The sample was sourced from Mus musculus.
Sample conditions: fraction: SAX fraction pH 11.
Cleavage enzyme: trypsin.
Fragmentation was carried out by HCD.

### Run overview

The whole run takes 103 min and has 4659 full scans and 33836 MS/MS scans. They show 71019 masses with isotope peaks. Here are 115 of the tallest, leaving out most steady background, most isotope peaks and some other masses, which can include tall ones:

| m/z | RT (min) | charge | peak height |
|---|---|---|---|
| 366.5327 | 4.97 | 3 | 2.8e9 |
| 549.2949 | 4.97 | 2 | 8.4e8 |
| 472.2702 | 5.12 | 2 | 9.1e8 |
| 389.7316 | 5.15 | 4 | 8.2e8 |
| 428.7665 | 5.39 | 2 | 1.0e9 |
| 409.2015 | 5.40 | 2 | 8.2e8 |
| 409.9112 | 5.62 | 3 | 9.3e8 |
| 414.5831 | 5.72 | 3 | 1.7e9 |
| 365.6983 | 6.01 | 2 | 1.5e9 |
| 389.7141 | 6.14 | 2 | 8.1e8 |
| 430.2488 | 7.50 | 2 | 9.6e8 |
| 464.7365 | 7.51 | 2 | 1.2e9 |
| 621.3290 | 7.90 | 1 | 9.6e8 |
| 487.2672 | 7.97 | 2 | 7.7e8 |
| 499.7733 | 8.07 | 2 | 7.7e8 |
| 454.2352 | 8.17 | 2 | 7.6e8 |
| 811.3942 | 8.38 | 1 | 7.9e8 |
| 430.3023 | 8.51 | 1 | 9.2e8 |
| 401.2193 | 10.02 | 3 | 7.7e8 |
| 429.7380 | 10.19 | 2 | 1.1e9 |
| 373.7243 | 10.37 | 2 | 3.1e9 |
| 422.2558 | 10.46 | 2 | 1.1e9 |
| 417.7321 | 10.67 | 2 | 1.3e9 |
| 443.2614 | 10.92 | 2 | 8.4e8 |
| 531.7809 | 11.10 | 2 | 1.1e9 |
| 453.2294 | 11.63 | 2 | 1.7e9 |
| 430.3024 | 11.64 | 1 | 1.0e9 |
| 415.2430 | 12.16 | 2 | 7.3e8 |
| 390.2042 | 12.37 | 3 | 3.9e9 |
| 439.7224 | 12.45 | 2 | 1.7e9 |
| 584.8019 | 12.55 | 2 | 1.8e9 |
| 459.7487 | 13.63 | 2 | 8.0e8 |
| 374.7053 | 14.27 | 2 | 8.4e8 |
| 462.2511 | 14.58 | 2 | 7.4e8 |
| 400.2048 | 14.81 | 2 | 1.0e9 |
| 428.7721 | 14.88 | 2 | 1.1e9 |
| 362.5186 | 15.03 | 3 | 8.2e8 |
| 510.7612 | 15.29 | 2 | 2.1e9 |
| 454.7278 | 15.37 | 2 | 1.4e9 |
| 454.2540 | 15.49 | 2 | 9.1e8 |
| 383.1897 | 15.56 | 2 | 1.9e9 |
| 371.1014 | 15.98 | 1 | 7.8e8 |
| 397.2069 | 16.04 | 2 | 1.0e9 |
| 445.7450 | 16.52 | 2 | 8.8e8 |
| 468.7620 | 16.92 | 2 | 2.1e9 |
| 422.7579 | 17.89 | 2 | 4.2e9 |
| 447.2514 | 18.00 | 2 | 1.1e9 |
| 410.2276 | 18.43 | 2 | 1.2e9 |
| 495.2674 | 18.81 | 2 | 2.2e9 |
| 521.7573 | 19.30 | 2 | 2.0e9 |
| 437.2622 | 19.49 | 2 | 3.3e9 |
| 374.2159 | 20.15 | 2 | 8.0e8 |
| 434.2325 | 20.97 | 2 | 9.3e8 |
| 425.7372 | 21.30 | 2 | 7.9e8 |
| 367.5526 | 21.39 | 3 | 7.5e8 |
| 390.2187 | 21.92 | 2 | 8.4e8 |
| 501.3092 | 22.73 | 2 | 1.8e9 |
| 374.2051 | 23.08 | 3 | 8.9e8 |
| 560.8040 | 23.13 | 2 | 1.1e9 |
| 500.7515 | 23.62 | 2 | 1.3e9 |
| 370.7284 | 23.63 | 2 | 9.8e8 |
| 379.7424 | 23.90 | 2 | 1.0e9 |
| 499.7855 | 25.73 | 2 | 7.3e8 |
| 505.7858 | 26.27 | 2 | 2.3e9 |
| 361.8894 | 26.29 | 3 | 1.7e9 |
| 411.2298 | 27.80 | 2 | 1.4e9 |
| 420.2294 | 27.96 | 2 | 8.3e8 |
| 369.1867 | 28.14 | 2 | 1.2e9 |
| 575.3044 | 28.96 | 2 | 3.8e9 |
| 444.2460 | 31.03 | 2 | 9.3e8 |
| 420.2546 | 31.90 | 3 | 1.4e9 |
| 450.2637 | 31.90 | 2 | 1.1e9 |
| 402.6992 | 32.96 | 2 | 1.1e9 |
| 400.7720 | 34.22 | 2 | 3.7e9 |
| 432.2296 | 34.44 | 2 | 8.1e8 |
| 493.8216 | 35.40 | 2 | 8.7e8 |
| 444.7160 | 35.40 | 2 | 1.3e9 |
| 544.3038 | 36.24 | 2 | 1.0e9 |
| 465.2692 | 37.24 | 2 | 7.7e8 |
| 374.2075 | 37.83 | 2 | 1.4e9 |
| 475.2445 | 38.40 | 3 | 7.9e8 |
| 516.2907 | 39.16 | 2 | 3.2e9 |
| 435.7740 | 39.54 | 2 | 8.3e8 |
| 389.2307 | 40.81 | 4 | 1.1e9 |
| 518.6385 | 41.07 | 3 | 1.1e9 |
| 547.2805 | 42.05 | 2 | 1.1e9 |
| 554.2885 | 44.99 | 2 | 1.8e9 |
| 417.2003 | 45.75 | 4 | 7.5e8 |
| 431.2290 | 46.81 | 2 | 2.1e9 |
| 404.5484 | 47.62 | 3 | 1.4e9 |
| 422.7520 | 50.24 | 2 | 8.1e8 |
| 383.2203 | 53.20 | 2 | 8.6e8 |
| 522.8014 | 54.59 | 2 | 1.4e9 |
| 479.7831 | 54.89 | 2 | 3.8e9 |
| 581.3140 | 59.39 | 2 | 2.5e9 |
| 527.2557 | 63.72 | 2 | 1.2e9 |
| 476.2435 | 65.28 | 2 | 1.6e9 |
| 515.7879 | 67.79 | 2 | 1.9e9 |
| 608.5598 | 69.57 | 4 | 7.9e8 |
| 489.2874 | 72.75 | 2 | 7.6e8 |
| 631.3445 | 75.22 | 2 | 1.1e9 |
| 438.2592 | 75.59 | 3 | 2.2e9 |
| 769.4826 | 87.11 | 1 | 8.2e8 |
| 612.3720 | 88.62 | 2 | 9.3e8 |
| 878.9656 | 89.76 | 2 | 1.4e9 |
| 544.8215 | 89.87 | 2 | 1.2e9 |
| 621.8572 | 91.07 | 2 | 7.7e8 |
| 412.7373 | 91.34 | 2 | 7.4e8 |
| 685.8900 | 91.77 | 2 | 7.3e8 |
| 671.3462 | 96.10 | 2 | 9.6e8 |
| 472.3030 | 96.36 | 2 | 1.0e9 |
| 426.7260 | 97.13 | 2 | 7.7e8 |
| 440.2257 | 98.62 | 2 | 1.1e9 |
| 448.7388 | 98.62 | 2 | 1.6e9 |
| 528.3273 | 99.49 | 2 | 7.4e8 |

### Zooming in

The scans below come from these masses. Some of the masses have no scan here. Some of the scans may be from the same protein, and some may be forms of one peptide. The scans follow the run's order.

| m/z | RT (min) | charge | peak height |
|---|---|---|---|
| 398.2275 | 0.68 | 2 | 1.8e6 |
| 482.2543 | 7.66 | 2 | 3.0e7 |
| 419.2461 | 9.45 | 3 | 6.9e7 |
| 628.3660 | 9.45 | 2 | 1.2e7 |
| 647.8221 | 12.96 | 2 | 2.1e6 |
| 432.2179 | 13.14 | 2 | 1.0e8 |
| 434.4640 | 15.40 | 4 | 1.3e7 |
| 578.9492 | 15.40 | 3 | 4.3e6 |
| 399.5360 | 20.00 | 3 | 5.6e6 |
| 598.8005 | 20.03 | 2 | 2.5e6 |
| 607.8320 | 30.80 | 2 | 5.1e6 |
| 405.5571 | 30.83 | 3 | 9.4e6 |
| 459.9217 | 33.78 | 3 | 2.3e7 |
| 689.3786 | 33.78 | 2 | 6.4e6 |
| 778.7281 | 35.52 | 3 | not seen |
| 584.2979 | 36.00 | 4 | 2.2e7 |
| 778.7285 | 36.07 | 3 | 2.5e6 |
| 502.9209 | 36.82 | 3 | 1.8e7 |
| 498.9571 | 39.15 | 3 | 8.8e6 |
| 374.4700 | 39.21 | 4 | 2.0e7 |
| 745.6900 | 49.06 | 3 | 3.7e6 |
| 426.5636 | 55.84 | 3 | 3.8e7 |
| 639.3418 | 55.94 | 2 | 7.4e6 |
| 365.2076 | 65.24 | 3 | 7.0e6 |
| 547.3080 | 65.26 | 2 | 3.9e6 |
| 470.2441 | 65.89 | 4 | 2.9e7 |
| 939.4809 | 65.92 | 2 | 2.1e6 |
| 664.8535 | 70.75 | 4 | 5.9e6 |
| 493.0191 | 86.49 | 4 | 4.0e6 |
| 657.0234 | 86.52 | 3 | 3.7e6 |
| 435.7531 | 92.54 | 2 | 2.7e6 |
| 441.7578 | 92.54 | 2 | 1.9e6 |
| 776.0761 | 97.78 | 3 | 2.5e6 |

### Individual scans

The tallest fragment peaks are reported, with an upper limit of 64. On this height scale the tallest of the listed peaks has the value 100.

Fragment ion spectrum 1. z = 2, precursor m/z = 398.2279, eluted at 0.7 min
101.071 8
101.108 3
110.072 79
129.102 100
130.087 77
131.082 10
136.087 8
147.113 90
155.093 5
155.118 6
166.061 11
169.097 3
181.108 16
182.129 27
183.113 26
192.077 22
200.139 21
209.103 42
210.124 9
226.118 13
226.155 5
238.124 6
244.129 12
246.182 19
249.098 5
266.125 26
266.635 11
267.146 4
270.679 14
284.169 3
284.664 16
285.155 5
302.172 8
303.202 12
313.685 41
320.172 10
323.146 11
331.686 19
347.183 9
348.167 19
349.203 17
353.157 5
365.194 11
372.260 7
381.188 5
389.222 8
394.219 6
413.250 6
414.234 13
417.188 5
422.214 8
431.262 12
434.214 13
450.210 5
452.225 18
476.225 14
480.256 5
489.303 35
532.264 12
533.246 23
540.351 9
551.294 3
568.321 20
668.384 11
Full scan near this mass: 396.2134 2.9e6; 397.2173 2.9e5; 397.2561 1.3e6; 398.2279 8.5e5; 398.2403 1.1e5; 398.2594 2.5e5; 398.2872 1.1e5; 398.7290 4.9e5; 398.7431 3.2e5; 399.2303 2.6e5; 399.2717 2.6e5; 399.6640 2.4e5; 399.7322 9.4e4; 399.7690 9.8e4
Assigned peaks:
y1-H2O	129.102
y1	147.113
immonium H	110.072
y1-NH3	130.087
internal HQ	266.125
b5-NH3	533.246
a2	200.139
y5	568.321
y2	246.182
b3-NH3	348.167
y5++	284.664
b4-NH3	476.225
y4-NH3	414.234
y4	431.262
y3	303.202
b5-H2O	532.264
b5-H2O++	266.635
b3	365.194
internal HQG	323.146
b3-H2O	347.183
b2-H2O	210.124
prec-H2O++	389.222
internal VHQG	422.214
a1	101.071
y4-H2O	413.250
b4-H2O++	238.124
internal QGV	285.155
immonium K	101.108
y5-NH3	551.294
Interpretation: QVHQGVK
How sure: firm, 99%

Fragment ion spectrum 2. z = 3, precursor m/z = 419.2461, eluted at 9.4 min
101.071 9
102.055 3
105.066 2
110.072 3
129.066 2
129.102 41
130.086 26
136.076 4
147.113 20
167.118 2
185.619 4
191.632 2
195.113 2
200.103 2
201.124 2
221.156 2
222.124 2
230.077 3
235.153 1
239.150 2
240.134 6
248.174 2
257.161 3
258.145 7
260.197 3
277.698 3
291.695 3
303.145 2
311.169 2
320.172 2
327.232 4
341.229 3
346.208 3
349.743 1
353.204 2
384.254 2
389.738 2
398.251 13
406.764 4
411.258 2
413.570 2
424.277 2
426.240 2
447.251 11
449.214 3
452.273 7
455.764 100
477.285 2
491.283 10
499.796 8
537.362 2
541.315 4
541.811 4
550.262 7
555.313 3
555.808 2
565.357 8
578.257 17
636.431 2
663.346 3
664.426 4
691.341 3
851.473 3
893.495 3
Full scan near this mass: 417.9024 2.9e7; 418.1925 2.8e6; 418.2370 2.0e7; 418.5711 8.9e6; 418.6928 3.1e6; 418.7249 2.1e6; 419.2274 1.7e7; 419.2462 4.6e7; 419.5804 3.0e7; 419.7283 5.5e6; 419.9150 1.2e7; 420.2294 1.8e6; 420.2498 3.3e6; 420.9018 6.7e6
Assigned peaks:
b8++	455.764
y1-H2O	129.102
y1-NH3	130.086
y1	147.113
b7++	398.251
b8-NH3++	447.251
b9++	491.283
immonium Q	101.071
b5-NH3	565.357
y2-NH3	258.145
b4-NH3	452.273
b6-NH3	664.426
y10-H2O++	541.315
b3++	185.619
y2-H2O	257.161
b8-NH3	893.495
b10++	555.313
b6++	341.229
y3	346.208
internal ND	230.077
b5++	291.695
b7-NH3++	389.738
internal AQ	200.103
prec-NH3+++	413.570
b3-NH3	353.204
b4++	235.153
Interpretation: RGRVLVNDAQK
How sure: firm, 99%

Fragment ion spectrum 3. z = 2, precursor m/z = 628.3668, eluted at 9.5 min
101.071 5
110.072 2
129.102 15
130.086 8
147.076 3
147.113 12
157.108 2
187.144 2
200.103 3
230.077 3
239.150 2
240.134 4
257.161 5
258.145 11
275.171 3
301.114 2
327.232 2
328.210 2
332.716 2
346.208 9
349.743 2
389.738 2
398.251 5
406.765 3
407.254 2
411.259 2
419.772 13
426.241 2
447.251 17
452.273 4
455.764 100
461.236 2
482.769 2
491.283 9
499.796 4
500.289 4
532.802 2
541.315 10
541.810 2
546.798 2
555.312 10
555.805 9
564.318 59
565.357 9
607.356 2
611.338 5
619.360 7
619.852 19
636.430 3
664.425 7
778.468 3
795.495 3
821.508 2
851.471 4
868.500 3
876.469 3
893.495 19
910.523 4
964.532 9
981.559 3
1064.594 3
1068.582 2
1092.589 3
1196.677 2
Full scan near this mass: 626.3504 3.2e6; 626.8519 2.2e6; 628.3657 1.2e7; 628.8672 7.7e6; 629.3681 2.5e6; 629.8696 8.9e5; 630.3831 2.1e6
The same neutral mass as scan 2, at another charge and at about the same time. Recurring here: scan 2's b7++, b8++, b9++, b10++, y1 and y3.
Assigned peaks:
b8++	455.764
b8-NH3	893.495
prec-NH3++	619.852
b8-NH3++	447.251
y1-H2O	129.102
y1	147.113
y2-NH3	258.145
b10++	555.312
b9++	491.283
y3	346.208
b5-NH3	565.357
b9-NH3	964.532
y1-NH3	130.086
b6-NH3	664.425
prec-H2O++	619.360
y2-H2O	257.161
b7++	398.251
immonium Q	101.071
b4-NH3	452.273
b8	910.523
b7-NH3	778.468
b10-NH3	1092.589
internal ND	230.077
internal AQ	200.103
b9	981.559
y2	275.171
b7	795.495
b9-NH3++	482.769
b7-NH3++	389.738
internal NDA	301.114
b10-NH3++	546.798
b6-NH3++	332.716
y4	461.236
Interpretation: RGRVLVNDAQK
How sure: good, 90%

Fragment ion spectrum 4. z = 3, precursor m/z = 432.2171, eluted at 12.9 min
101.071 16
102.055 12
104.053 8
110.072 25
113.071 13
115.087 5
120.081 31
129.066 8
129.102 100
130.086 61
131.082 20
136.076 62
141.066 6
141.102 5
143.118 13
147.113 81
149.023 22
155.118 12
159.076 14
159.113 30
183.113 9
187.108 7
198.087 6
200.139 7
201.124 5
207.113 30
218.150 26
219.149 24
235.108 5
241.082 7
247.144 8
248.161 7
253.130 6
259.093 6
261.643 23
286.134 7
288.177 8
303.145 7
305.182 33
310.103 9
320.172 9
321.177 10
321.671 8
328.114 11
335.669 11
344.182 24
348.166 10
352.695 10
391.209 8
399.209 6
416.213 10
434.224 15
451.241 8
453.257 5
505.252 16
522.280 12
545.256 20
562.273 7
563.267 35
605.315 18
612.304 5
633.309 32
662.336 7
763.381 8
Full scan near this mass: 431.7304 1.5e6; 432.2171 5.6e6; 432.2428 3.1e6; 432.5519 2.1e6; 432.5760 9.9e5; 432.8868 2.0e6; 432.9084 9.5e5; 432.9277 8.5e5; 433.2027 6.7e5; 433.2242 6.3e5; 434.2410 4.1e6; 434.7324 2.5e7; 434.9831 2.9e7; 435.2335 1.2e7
Assigned peaks:
y1-H2O	129.102
y1	147.113
immonium Y	136.076
y1-NH3	130.086
y5	563.267
y3	305.182
b5	633.309
a2	207.113
y2	218.150
y5-H2O	545.256
internal SA-CO	131.082
a5	605.315
b4	505.252
immonium Q	101.071
y4	434.224
internal SA	159.076
immonium E	102.055
y4-H2O	416.213
internal YR	320.172
b3	391.209
y2-H2O	200.139
y6	662.336
internal YRNQ	562.273
internal EE-H2O	241.082
internal EE	259.093
b4++	253.130
internal SA-H2O	141.066
internal RNQ	399.209
b2	235.108
y2-NH3	201.124
y10++	612.304
Interpretation: AYRNQVEESAK
How sure: firm, 99%

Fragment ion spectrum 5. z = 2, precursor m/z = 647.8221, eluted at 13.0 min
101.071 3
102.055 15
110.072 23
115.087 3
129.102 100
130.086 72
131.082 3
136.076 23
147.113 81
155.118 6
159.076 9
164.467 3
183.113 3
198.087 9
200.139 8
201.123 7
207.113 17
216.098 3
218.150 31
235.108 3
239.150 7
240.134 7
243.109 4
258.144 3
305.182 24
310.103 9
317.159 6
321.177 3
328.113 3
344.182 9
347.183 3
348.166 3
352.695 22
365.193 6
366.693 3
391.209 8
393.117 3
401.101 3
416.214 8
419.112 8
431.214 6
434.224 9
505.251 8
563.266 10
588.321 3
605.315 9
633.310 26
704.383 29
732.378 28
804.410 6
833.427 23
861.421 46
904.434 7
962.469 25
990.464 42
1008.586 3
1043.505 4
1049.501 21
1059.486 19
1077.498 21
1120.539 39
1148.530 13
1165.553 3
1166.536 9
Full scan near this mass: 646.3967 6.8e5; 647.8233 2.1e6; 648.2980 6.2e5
Same neutral mass as scan 4, at another charge and at about the same time. Shared peaks include scan 4's b3, b4, b5, y1, y2, y3, y4 and y5.
Assigned peaks:
y1-H2O	129.102
y1	147.113
y1-NH3	130.086
b7	861.421
b8	990.464
a10	1120.539
y2	218.150
a6	704.383
b6	732.378
b5	633.310
a8	962.469
y3	305.182
immonium Y	136.076
a7	833.427
a9	1049.501
b9	1077.498
b9-H2O	1059.486
a2	207.113
immonium E	102.055
b10	1148.530
y5	563.266
internal SA	159.076
a5	605.315
y4	434.224
b3	391.209
b4	505.251
y2-H2O	200.139
y4-H2O	416.214
y8	904.434
y2-NH3	201.123
b5++	317.159
b7++	431.214
y9-NH3	1043.505
internal NQ	243.109
internal SA-CO	131.082
b2	235.108
b6++	366.693
immonium Q	101.071
Interpretation: AYRNQVEESAK
How sure: firm, 99%

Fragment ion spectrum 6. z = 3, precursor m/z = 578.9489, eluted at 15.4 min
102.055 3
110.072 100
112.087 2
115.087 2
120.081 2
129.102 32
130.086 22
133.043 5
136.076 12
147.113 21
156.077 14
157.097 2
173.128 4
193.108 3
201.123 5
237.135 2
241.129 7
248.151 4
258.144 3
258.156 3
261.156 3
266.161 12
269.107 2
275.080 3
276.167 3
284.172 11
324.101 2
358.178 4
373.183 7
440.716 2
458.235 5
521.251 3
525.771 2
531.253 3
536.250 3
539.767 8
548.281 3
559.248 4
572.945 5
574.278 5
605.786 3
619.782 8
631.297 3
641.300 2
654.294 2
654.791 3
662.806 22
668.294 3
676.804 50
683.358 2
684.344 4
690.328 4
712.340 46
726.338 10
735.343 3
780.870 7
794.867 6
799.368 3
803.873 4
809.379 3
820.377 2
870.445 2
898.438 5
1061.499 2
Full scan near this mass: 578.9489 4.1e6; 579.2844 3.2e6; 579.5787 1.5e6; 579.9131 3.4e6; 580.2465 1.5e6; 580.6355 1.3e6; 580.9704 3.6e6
Assigned peaks:
immonium H	110.072
b11++	676.804
y1-H2O	129.102
y1-NH3	130.086
y1	147.113
y2-H2O	266.161
immonium Y	136.076
y2	284.172
b12++	726.338
b10++	619.782
b9++	539.767
b3	373.183
b2-NH3	241.129
b13++	794.867
prec-H2O+++	572.945
immonium C(cam)	133.043
internal TV	201.123
b8++	458.235
b8-NH3	898.438
b5	559.248
internal TV-CO	173.128
b6++	358.178
b2	258.156
immonium E	102.055
internal C[Carbamidomethyl]N	275.080
b9-NH3++	531.253
b11-NH3++	668.294
b7-NH3	799.368
b9-NH3	1061.499
internal YC[Carbamidomethyl]	324.101
immonium R-NH3	112.087
internal VH	237.135
y6	820.377
Interpretation: TRDGERTVYC[Carbamidomethyl]NVHK
How sure: firm, 99%

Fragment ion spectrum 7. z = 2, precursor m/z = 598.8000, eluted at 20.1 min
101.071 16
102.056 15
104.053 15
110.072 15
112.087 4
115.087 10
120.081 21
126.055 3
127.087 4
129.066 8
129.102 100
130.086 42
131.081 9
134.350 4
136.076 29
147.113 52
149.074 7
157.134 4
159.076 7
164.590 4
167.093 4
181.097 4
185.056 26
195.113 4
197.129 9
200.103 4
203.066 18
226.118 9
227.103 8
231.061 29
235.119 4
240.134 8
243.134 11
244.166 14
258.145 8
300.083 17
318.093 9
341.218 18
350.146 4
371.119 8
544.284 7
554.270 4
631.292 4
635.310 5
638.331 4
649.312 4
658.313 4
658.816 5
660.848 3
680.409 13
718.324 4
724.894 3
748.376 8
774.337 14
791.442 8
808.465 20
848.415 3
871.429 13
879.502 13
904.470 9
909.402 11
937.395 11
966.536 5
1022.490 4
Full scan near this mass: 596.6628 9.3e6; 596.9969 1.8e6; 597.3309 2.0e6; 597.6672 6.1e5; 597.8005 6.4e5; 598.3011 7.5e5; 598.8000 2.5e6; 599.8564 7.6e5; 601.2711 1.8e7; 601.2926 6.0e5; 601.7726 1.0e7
Assigned peaks:
y1-H2O	129.102
y1	147.113
y1-NH3	130.086
immonium Y	136.076
b2	231.061
y6	808.465
a2	203.066
b3-H2O	300.083
immonium Q	101.071
b7	774.337
y5	680.409
y7	879.502
a8	909.402
b8	937.395
b3	318.093
b4-H2O	371.119
y6-NH3	791.442
y8	966.536
immonium R-NH3	112.087
Interpretation: DDSAQTRYIK
How sure: firm, 99%

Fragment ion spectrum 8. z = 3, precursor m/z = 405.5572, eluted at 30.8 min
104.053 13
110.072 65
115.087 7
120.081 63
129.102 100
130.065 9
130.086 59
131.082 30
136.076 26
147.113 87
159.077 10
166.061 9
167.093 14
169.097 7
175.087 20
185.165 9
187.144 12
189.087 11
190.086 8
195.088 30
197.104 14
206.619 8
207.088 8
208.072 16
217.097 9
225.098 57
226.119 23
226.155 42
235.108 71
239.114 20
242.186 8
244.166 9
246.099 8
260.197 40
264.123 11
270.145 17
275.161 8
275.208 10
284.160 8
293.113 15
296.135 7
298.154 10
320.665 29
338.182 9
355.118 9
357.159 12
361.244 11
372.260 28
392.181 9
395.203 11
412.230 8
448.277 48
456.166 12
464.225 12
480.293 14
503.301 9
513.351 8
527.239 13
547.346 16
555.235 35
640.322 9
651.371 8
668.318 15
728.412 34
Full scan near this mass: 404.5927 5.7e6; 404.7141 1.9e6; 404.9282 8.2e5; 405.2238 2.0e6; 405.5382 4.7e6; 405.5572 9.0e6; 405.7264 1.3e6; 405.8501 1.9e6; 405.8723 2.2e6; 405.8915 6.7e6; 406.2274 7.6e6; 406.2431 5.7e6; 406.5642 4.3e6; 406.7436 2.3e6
Assigned peaks:
y1-H2O	129.102
y1	147.113
immonium H	110.072
y1-NH3	130.086
y4	448.277
y2	260.197
b5	555.235
y5	547.346
b6	668.318
a5	527.239
internal THGC[Carbamidomethyl]	456.166
b4	395.203
y3	361.244
b3	338.182
a6	640.322
internal HGC[Carbamidomethyl]	355.118
y2-H2O	242.186
internal THG	296.135
Interpretation: VTHGC[Carbamidomethyl]IVSTIK
How sure: firm, 99%

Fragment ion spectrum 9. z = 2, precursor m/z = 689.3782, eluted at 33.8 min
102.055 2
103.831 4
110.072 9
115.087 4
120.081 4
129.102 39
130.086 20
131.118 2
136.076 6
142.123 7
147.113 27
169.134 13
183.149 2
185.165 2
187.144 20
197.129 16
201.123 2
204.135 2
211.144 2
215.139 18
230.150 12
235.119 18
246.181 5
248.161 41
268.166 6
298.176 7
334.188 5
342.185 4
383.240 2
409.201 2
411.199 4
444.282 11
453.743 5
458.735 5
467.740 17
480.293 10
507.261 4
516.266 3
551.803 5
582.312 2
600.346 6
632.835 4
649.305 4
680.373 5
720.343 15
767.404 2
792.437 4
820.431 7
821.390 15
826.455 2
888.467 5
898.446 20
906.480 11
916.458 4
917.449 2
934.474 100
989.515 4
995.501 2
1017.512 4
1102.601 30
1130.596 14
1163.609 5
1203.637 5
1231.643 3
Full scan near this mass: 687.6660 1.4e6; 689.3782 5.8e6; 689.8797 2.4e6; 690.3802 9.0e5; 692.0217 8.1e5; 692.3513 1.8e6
Assigned peaks:
b9	934.474
y2	248.161
y1-H2O	129.102
a11	1102.601
y1	147.113
y1-NH3	130.086
a2	187.144
b2	215.139
b9++	467.740
b2-H2O	197.129
b11	1130.596
y2-H2O	230.150
a9	906.480
y4	444.282
internal PVT	298.176
b8	820.431
b3-H2O	268.166
immonium Y	136.076
b6	600.346
b9-H2O++	458.735
y11	1163.609
prec-H2O++	680.373
b10-H2O++	507.261
a8	792.437
b9-H2O	916.458
y12++	632.835
b12	1231.643
b10++	516.266
internal VT	201.123
y11++	582.312
b9-NH3	917.449
Interpretation: ITASARGYNPVTK
How sure: firm, 99%

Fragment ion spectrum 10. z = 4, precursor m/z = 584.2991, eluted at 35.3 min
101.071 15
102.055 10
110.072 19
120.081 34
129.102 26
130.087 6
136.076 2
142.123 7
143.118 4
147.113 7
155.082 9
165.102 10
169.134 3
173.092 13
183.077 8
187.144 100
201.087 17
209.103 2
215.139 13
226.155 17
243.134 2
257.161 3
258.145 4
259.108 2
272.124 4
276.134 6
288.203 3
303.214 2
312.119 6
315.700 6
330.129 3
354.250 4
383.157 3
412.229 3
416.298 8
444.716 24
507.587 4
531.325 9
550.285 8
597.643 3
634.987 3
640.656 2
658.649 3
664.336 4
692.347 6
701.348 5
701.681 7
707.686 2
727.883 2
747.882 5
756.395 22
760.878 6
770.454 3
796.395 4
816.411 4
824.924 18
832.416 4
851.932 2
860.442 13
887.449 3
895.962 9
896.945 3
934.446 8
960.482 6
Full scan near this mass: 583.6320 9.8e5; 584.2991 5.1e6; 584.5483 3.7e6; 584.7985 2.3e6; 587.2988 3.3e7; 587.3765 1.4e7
Assigned peaks:
a2	187.144
y1-H2O	129.102
y12++	756.395
immonium H	110.072
y13++	824.924
internal EA	201.087
immonium Q	101.071
internal EA-CO	173.092
b2	215.139
y6	860.442
immonium E	102.055
y15++	895.962
internal EA-H2O	183.077
y13+++	550.285
y1	147.113
internal EAE-H2O	312.119
y1-NH3	130.087
y16++	960.482
y12-NH3++	747.882
y13-NH3++	816.411
y17+++	664.336
internal AEA	272.124
y2-NH3	258.145
internal EAE	330.129
y2-H2O	257.161
y15-NH3++	887.449
y15+++	597.643
y3	412.229
internal AH	209.103
y16+++	640.656
y14-NH3++	851.932
immonium Y	136.076
y11++	727.883
internal IE	243.134
Interpretation: TIEAEAAHGTVTRHYREHQK
How sure: firm, 99%

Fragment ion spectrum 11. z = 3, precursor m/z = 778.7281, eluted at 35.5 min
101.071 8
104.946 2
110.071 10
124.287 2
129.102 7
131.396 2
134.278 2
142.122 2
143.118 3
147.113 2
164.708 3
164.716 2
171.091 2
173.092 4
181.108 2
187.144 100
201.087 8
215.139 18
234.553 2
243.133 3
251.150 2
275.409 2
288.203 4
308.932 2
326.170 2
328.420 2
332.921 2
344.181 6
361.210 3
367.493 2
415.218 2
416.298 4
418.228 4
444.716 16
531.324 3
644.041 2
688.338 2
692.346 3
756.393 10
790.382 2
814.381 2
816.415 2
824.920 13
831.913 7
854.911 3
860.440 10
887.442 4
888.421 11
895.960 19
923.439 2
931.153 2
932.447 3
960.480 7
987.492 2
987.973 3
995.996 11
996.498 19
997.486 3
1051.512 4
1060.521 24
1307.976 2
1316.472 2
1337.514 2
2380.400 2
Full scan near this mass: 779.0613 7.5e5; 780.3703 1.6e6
The same neutral mass as scan 10, at another charge and at about the same time. The peaks in common include scan 10's b2, y1, y6, y12++, y13++, y15++ and y16++.
Assigned peaks:
a2	187.144
y18++	1060.521
y17++ iso1	996.498
y15++	895.960
b2	215.139
y13++	824.920
y17++	995.996
immonium H	110.071
y6	860.440
y12++	756.393
immonium Q	101.071
internal EA	201.087
y1-H2O	129.102
y16++	960.480
b3	344.181
y15-NH3++	887.442
y18-H2O++	1051.512
internal EA-CO	173.092
internal IE	243.133
y7	997.486
y1	147.113
y17-NH3++	987.492
b3-H2O	326.170
b4	415.218
y13-NH3++	816.415
Interpretation: TIEAEAAHGTVTRHYREHQK
How sure: good, 90%

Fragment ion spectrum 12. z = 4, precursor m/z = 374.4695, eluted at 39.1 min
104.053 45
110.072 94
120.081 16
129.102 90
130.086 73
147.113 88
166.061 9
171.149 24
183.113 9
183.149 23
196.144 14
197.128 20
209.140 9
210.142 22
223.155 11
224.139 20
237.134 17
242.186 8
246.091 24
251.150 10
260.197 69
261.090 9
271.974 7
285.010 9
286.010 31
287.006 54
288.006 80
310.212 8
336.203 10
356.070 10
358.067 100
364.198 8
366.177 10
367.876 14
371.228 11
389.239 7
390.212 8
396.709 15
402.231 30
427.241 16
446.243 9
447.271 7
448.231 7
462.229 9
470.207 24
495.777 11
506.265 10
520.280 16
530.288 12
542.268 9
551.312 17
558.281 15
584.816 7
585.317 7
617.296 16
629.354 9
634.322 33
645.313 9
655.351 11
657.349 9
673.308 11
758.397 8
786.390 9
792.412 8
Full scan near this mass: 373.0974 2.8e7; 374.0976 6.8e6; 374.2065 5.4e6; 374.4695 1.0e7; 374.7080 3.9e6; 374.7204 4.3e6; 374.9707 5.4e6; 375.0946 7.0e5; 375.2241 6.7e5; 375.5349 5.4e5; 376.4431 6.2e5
Assigned peaks:
immonium H	110.072
y1-H2O	129.102
y1	147.113
y1-NH3	130.086
immonium M	104.053
y7++	402.231
b4-NH3++	224.139
b10-NH3++	551.312
internal VRGN	427.241
internal VVH	336.203
internal HLD	366.177
b3-NH3	310.212
y10+++	390.212
y10++ iso1	585.317
b4-NH3	447.271
y10++	584.816
Interpretation: KVVHLDVRGNMVK
How sure: good, 90%

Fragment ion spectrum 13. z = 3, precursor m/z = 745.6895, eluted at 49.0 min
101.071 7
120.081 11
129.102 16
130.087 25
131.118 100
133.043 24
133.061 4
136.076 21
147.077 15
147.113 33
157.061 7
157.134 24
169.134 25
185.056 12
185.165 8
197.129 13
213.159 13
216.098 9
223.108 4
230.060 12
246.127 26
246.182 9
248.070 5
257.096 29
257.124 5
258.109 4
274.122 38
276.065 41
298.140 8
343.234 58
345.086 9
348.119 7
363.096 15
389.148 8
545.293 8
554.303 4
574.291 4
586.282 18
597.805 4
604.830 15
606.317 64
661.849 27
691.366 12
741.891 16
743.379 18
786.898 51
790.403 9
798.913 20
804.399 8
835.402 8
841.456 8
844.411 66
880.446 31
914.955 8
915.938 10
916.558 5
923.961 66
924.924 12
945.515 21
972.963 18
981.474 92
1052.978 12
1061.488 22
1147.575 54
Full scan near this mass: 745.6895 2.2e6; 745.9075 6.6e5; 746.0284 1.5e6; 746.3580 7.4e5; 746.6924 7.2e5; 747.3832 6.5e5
Assigned peaks:
y18++	981.474
y17++	923.961
b2	274.122
y16++	880.446
a2	246.127
immonium C(cam)	133.043
y19++	1061.488
immonium Y	136.076
y15++	798.913
y18-NH3++	972.963
y5	586.282
y14++	741.891
internal C[Carbamidomethyl]DS	363.096
y1	147.077
y19-NH3++	1052.978
y13++	691.366
internal C[Carbamidomethyl]DS-H2O	345.086
y15-NH3++	790.403
b3	389.148
y7	841.456
immonium Q	101.071
y2-H2O	257.124
y2-NH3	258.109
Interpretation: LC[Carbamidomethyl]DSYNTAQAGGRRVPVDQQ
How sure: firm, 99%

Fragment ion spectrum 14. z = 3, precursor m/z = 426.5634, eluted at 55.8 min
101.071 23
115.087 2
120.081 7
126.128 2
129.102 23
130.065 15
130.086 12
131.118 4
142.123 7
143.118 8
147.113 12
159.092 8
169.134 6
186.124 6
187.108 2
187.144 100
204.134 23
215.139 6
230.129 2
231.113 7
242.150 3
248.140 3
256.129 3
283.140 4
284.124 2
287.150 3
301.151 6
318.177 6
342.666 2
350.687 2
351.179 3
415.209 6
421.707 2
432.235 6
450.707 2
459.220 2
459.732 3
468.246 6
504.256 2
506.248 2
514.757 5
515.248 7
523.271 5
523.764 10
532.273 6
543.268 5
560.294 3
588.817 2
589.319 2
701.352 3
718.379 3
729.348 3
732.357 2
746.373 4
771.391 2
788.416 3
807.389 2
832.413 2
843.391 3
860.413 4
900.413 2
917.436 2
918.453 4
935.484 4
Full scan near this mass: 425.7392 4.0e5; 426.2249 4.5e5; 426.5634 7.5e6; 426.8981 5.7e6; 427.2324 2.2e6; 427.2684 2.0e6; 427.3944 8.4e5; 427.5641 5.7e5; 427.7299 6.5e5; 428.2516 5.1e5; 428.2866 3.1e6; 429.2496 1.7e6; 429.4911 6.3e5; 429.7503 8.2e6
Assigned peaks:
a2	187.144
y2	204.134
immonium Q	101.071
y1-H2O	129.102
y1	147.113
y1-NH3	130.086
y8-NH3++	523.764
immonium W	159.092
immonium F	120.081
y8++	532.273
b2	215.139
y3	318.177
y2-H2O	186.124
y3-NH3	301.151
internal QFR	432.235
y7++	468.246
y7-NH3	918.453
y7	935.484
internal LQ	242.150
y6	788.416
internal QFRQ	560.294
y7-NH3++	459.732
y9++ iso1	589.319
y9++	588.817
y2-NH3	187.108
y6-NH3	771.391
y4	504.256
Interpretation: TLQFRQWNGK
How sure: firm, 99%

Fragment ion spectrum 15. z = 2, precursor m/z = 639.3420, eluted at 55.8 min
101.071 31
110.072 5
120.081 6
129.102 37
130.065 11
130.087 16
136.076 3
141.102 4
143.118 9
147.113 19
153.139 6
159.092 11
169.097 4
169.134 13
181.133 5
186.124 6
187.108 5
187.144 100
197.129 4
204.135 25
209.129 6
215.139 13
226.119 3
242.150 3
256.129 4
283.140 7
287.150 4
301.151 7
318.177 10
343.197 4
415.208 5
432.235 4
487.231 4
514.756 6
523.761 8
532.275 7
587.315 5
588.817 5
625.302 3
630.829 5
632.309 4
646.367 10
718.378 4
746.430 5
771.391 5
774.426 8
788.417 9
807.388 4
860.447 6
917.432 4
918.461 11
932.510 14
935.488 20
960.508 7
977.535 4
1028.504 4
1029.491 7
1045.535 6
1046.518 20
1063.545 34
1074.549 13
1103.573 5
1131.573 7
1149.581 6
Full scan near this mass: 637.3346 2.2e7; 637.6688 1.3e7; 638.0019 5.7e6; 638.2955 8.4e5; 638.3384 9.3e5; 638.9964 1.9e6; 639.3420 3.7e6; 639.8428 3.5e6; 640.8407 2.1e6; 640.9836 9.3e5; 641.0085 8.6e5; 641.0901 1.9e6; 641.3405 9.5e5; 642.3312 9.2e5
The same neutral mass as scan 14, at another charge and at about the same time. Shared peaks include that scan's b2, y1, y2, y3, y6, y7, y8++ and y9++.
Assigned peaks:
a2	187.144
y1-H2O	129.102
y8	1063.545
immonium Q	101.071
y2	204.135
y8-NH3	1046.518
y7	935.488
y1	147.113
y1-NH3	130.087
a7	932.510
b8	1074.549
b2	215.139
y7-NH3	918.461
immonium W	159.092
y3	318.177
b5	646.367
y6	788.417
y8-NH3++	523.761
b6	774.426
y3-NH3	301.151
y8++	532.275
b7	960.508
b9	1131.573
immonium F	120.081
y2-H2O	186.124
a9	1103.573
y6-NH3	771.391
y9++	588.817
y2-NH3	187.108
prec-NH3++	630.829
a6	746.430
b2-H2O	197.129
b3	343.197
y4-NH3	487.231
internal QFR	432.235
internal LQ	242.150
Interpretation: TLQFRQWNGK
How sure: firm, 99%

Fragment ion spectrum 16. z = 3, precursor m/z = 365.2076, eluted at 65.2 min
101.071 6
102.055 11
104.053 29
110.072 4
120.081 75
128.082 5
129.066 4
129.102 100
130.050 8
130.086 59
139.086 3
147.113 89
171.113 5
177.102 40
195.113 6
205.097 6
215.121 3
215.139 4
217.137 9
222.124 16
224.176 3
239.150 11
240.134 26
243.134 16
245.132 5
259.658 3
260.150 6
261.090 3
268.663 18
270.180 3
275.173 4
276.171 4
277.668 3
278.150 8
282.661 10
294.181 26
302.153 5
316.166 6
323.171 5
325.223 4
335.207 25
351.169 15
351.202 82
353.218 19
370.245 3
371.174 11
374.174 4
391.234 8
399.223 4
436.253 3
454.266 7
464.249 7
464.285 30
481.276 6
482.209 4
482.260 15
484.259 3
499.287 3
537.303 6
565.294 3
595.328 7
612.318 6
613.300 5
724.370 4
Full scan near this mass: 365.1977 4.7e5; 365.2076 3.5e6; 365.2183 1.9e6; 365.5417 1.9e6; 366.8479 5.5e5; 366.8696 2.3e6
Assigned peaks:
y1-H2O	129.102
y1	147.113
y3	351.202
b2-H2O++	120.081
y1-NH3	130.086
internal GF-CO	177.102
y4	464.285
immonium M	104.053
b2-NH3	240.134
y2	294.181
b3-NH3	353.218
internal LE	243.134
b4-NH3	482.260
immonium E	102.055
b2-H2O	239.150
internal MI-CO	217.137
y5	595.328
b5-H2O	612.318
internal GF	205.097
a1	101.071
b4-H2O	481.276
b5-NH3	613.300
internal MIG	302.153
internal IG	171.113
internal MI	245.132
y2-H2O	276.171
internal LEM	374.174
internal LE-CO	215.139
y6	724.370
b3	370.245
b4	499.287
internal EM	261.090
Interpretation: QKLEMIGFK
How sure: firm, 99%

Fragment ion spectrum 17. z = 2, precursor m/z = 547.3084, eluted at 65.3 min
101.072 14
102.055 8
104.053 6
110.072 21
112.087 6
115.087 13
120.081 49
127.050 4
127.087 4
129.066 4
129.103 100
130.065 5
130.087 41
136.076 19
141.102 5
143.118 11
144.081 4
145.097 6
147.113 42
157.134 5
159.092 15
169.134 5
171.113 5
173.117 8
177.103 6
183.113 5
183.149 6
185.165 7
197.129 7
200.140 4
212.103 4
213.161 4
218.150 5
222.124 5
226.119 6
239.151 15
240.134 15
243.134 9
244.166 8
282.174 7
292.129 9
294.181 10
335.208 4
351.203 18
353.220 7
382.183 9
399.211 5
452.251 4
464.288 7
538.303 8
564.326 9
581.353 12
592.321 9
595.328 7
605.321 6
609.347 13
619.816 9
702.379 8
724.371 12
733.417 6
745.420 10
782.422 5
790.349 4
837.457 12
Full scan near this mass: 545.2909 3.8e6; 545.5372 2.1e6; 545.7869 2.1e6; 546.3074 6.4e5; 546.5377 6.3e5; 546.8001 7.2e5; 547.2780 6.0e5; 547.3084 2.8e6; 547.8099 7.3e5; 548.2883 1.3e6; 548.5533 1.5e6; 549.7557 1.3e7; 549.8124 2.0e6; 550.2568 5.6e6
Same neutral mass as scan 16, at another charge and at about the same time. Shared peaks include scan 16's y1, y2, y3, y4, y5 and y6.
Assigned peaks:
y1-H2O	129.103
immonium F	120.081
y1	147.113
y1-NH3	130.087
y3	351.203
b2-H2O	239.151
b2-NH3	240.134
a1	101.072
y7	837.457
y6	724.371
y2	294.181
prec-H2O++	538.303
immonium E	102.055
y4	464.288
b3-NH3	353.220
y5	595.328
immonium M	104.053
b7-H2O	782.422
Interpretation: QKLEMIGFK
How sure: firm, 99%

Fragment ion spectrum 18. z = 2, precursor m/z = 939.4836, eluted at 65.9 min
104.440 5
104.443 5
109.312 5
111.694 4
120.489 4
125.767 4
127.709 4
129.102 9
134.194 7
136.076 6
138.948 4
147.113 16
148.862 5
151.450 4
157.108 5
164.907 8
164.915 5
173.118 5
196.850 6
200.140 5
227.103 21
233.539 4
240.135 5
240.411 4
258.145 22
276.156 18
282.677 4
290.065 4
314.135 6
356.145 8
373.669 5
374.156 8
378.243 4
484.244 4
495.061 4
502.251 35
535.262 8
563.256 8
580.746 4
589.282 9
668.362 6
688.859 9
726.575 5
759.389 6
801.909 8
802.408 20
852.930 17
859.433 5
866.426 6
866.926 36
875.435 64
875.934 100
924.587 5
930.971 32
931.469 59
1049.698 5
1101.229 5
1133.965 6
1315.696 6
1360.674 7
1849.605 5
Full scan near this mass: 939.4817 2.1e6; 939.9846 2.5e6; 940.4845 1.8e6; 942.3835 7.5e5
Assigned peaks:
prec-NH3++ iso1	931.469
y4	502.251
prec-NH3++	930.971
y2-H2O	258.145
y2	276.156
y1	147.113
y5	589.282
y1-H2O	129.102
b12++	688.859
a4	535.262
b14++	801.909
b4	563.256
internal PEE	356.145
internal SPE	314.135
y7	759.389
b15++	866.426
immonium Y	136.076
y12	1315.696
y4-H2O	484.244
Interpretation: RYNERVMGLGLSPEEK
How sure: good, 90%

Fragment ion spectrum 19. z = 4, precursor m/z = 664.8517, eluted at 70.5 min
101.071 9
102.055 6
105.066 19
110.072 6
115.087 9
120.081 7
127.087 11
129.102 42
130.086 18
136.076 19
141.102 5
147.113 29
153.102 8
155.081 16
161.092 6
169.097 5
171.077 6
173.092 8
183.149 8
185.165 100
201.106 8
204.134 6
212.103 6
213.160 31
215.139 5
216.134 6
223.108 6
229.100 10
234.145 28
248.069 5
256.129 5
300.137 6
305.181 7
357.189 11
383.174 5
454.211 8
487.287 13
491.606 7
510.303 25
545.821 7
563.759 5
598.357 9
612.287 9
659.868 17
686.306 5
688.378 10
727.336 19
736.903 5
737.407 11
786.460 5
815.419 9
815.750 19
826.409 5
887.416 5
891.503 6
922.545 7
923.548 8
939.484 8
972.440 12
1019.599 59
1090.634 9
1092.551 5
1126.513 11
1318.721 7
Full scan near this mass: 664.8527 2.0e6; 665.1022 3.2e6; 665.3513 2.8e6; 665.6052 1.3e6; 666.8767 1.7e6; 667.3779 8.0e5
Assigned peaks:
a2	185.165
y10	1019.599
y1-H2O	129.102
b2	213.160
y1	147.113
y2	234.145
y10++	510.303
y25+++ iso1	815.750
y1-NH3	130.086
y13++	659.868
internal PG	155.081
internal AER	357.189
internal PG-CO	127.087
internal PM	229.100
y14++	688.378
y25+++	815.419
y6	598.357
y11	1090.634
internal PGPMA	454.211
y9 iso1	923.548
internal PM-CO	201.106
b9	939.484
y9	922.545
y15+++	491.606
y11++	545.821
y13	1318.721
internal PMA	300.137
y2-H2O	216.134
immonium E	102.055
internal GPG	212.103
internal PGPM	383.174
y15++	736.903
internal AP	169.097
internal PGT	256.129
internal AP-CO	141.102
Interpretation: IVAERPGTN[Deamidated]STGPGPMAPPRAPGPLSK
How sure: fair, 80%

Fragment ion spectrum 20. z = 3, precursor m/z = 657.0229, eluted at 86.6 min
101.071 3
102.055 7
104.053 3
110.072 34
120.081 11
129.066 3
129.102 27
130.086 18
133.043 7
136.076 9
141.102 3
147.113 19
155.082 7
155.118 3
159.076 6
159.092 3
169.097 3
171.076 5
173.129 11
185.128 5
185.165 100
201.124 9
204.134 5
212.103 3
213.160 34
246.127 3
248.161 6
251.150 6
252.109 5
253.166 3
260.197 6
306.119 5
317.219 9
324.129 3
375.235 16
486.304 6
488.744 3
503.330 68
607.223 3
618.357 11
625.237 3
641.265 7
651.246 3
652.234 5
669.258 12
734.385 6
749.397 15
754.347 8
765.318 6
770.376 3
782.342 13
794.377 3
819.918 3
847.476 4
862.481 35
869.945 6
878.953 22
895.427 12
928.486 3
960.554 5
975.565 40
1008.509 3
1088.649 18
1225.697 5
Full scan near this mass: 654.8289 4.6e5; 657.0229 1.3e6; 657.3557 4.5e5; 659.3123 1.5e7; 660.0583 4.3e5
Assigned peaks:
a2	185.165
y4	503.330
y8	975.565
y7	862.481
immonium H	110.072
b2	213.160
y1-H2O	129.102
y16++	878.953
y1	147.113
y1-NH3	130.086
y9	1088.649
y6	749.397
y5	618.357
internal VT-CO	173.129
internal VT	201.124
internal HL	251.150
y4-NH3	486.304
y16-H2O++	869.945
internal TG	159.076
y10	1225.697
internal NH	252.109
immonium M	104.053
b10-H2O++	488.744
y15-NH3++	819.918
y17++	928.486
Interpretation: IVTGGSDNHLILMDLRSK
How sure: firm, 99%

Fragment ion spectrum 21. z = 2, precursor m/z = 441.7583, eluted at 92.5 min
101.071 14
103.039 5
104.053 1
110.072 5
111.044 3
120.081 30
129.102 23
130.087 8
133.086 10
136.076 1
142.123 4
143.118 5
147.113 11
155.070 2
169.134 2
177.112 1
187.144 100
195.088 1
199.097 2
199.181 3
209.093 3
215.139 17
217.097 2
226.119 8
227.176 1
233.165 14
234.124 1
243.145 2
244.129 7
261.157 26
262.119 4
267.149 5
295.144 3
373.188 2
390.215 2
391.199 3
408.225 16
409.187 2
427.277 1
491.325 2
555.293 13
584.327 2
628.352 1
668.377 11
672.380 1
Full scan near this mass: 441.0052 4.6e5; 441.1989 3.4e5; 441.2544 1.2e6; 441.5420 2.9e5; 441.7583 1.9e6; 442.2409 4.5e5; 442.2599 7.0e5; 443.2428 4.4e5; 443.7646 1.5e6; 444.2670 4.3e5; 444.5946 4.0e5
Assigned peaks:
a2	187.144
immonium F	120.081
y2	261.157
y1-H2O	129.102
b2	215.139
y3	408.225
y4	555.293
y1	147.113
y5	668.377
y1-NH3	130.087
y2-NH3	244.129
internal FF-CO	267.149
internal FN	262.119
internal FF	295.144
y3-NH3	391.199
internal LL-CO	199.181
y2-H2O	243.145
internal FFN	409.187
y3-H2O	390.215
internal FN-CO	234.124
internal LL	227.176
Interpretation: TLLFFNK
How sure: firm, 99%

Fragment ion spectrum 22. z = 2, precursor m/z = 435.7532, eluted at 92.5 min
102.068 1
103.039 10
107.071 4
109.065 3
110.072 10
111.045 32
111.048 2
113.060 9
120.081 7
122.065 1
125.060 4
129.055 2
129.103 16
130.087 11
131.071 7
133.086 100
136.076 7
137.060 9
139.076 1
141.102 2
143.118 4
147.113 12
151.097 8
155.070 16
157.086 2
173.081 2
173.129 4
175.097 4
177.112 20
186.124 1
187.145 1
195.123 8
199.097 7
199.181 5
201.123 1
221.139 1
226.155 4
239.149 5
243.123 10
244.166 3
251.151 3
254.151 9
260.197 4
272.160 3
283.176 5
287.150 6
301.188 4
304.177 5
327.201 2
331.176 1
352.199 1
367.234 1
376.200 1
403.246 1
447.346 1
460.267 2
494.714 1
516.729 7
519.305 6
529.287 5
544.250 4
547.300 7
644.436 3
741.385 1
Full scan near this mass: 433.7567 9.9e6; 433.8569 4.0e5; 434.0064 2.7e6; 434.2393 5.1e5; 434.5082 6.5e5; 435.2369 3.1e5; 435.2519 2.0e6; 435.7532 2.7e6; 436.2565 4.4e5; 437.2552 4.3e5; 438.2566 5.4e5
Assigned peaks:
y1-H2O	129.103
y1	147.113
y1-NH3	130.087
b5	529.287
y2-H2O	226.155
y2	244.166
b3	331.176
y7	741.385
Interpretation: KMAPTPPK at M+1
How sure: tentative, 60%

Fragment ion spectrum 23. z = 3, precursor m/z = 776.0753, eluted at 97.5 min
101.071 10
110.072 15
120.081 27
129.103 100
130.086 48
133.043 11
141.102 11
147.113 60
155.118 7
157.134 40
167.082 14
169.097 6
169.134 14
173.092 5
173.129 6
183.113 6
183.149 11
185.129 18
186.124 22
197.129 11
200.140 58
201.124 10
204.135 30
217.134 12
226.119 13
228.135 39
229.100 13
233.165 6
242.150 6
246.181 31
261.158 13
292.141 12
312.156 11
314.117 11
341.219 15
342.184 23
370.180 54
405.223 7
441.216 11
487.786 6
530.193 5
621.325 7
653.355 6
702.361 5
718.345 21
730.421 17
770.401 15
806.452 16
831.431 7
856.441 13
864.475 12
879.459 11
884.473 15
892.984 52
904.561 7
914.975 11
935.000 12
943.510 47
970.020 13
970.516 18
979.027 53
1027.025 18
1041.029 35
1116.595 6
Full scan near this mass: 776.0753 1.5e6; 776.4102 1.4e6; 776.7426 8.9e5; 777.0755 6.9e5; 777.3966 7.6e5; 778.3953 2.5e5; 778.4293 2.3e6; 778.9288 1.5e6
Assigned peaks:
y1-H2O	129.103
y1	147.113
b3	370.180
y20++	979.027
y18++	892.984
y1-NH3	130.086
y19++	943.510
internal IA-CO	157.134
b21++	1041.029
y2	246.181
a3	342.184
internal IA	185.129
y20-NH3++	970.516
y7	730.421
y18-NH3++	884.473
prec-NH3+++	770.401
y20-H2O++	970.020
a2	229.100
y17++	864.475
y19-NH3++	935.000
b4	441.216
internal SL	201.124
internal SL-H2O	183.113
internal SL-CO	173.129
y11	1116.595
internal AT	173.092
Interpretation: C[Pyro-carbamidomethyl]LIATGGTPRSLSAIDRAGAEVK
How sure: tentative, 40%

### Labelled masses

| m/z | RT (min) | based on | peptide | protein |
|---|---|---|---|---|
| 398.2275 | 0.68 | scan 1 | QVHQGVK | Cpd |
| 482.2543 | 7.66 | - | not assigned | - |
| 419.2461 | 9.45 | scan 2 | RGRVLVNDAQK | Trim28 |
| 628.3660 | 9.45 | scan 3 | RGRVLVNDAQK | Trim28 |
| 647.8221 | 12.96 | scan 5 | AYRNQVEESAK | Slmap |
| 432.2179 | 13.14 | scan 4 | AYRNQVEESAK | Slmap |
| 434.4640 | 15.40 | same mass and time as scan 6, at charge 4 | TRDGERTVYC[Carbamidomethyl]NVHK | Trim28 |
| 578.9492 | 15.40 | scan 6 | TRDGERTVYC[Carbamidomethyl]NVHK | Trim28 |
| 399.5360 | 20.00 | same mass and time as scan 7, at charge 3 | DDSAQTRYIK | Rnf2 |
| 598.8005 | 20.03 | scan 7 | DDSAQTRYIK | Rnf2 |
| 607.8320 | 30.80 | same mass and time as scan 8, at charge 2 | VTHGC[Carbamidomethyl]IVSTIK | Slmap |
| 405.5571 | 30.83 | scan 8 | VTHGC[Carbamidomethyl]IVSTIK | Slmap |
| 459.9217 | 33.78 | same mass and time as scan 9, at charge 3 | ITASARGYNPVTK | Cpd |
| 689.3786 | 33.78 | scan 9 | ITASARGYNPVTK | Cpd |
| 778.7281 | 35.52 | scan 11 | TIEAEAAHGTVTRHYREHQK | Idh2 |
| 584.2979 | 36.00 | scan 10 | TIEAEAAHGTVTRHYREHQK | Idh2 |
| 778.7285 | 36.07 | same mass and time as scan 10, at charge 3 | TIEAEAAHGTVTRHYREHQK | Idh2 |
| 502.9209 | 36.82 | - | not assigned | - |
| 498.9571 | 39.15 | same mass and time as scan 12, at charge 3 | KVVHLDVRGNMVK | Aifm1 |
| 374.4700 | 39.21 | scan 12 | KVVHLDVRGNMVK | Aifm1 |
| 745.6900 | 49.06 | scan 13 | LC[Carbamidomethyl]DSYNTAQAGGRRVPVDQQ | Rchy1 |
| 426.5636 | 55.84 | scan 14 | TLQFRQWNGK | Aifm1 |
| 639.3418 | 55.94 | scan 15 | TLQFRQWNGK | Aifm1 |
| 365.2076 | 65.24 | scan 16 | QKLEMIGFK | Cog2 |
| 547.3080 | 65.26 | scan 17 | QKLEMIGFK | Cog2 |
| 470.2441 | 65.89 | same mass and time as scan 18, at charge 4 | RYNERVMGLGLSPEEK | Aifm1 |
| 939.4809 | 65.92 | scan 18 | RYNERVMGLGLSPEEK | Aifm1 |
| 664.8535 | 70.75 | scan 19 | IVAERPGTN[Deamidated]STGPGPMAPPRAPGPLSK (uncertain) | Trim28, if the peptide is right |
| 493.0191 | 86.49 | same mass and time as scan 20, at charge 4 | IVTGGSDNHLILMDLRSK | Shmt1 |
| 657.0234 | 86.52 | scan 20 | IVTGGSDNHLILMDLRSK | Shmt1 |
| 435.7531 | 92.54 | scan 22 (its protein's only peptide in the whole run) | KMAPTPPK at M+1 (uncertain) | Abl1, if the peptide is right (rests on one peptide) |
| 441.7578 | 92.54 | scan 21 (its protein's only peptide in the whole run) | TLLFFNK | Znf592 (rests on one peptide) |
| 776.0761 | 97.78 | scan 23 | C[Pyro-carbamidomethyl]LIATGGTPRSLSAIDRAGAEVK (only a guess) | Aifm1, if the peptide is right |

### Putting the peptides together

- Scans 1 and 9: 2 peptides of Carboxypeptidase D (Cpd, O89001). These scans cover residues 790-796 and 841-853 of its 1377 residues.
- Scans 2, 3 and 6: 2 peptides of Transcription intermediary factor 1-beta (Trim28, Q62318). These scans cover residues 201-214 and 310-320 of its 834 residues. Scan 19 may belong here too.
- Scans 4, 5 and 8: 2 peptides of Sarcolemmal membrane-associated protein (Slmap, Q3URD3). These scans cover residues 116-126 and 550-560 of its 845 residues.
- Scans 12, 14, 15 and 18: 3 peptides of Apoptosis-inducing factor 1, mitochondrial (Aifm1, Q9Z0X1). These scans cover residues 93-108, 189-198 and 231-243 of its 612 residues. Scan 23 may belong here too.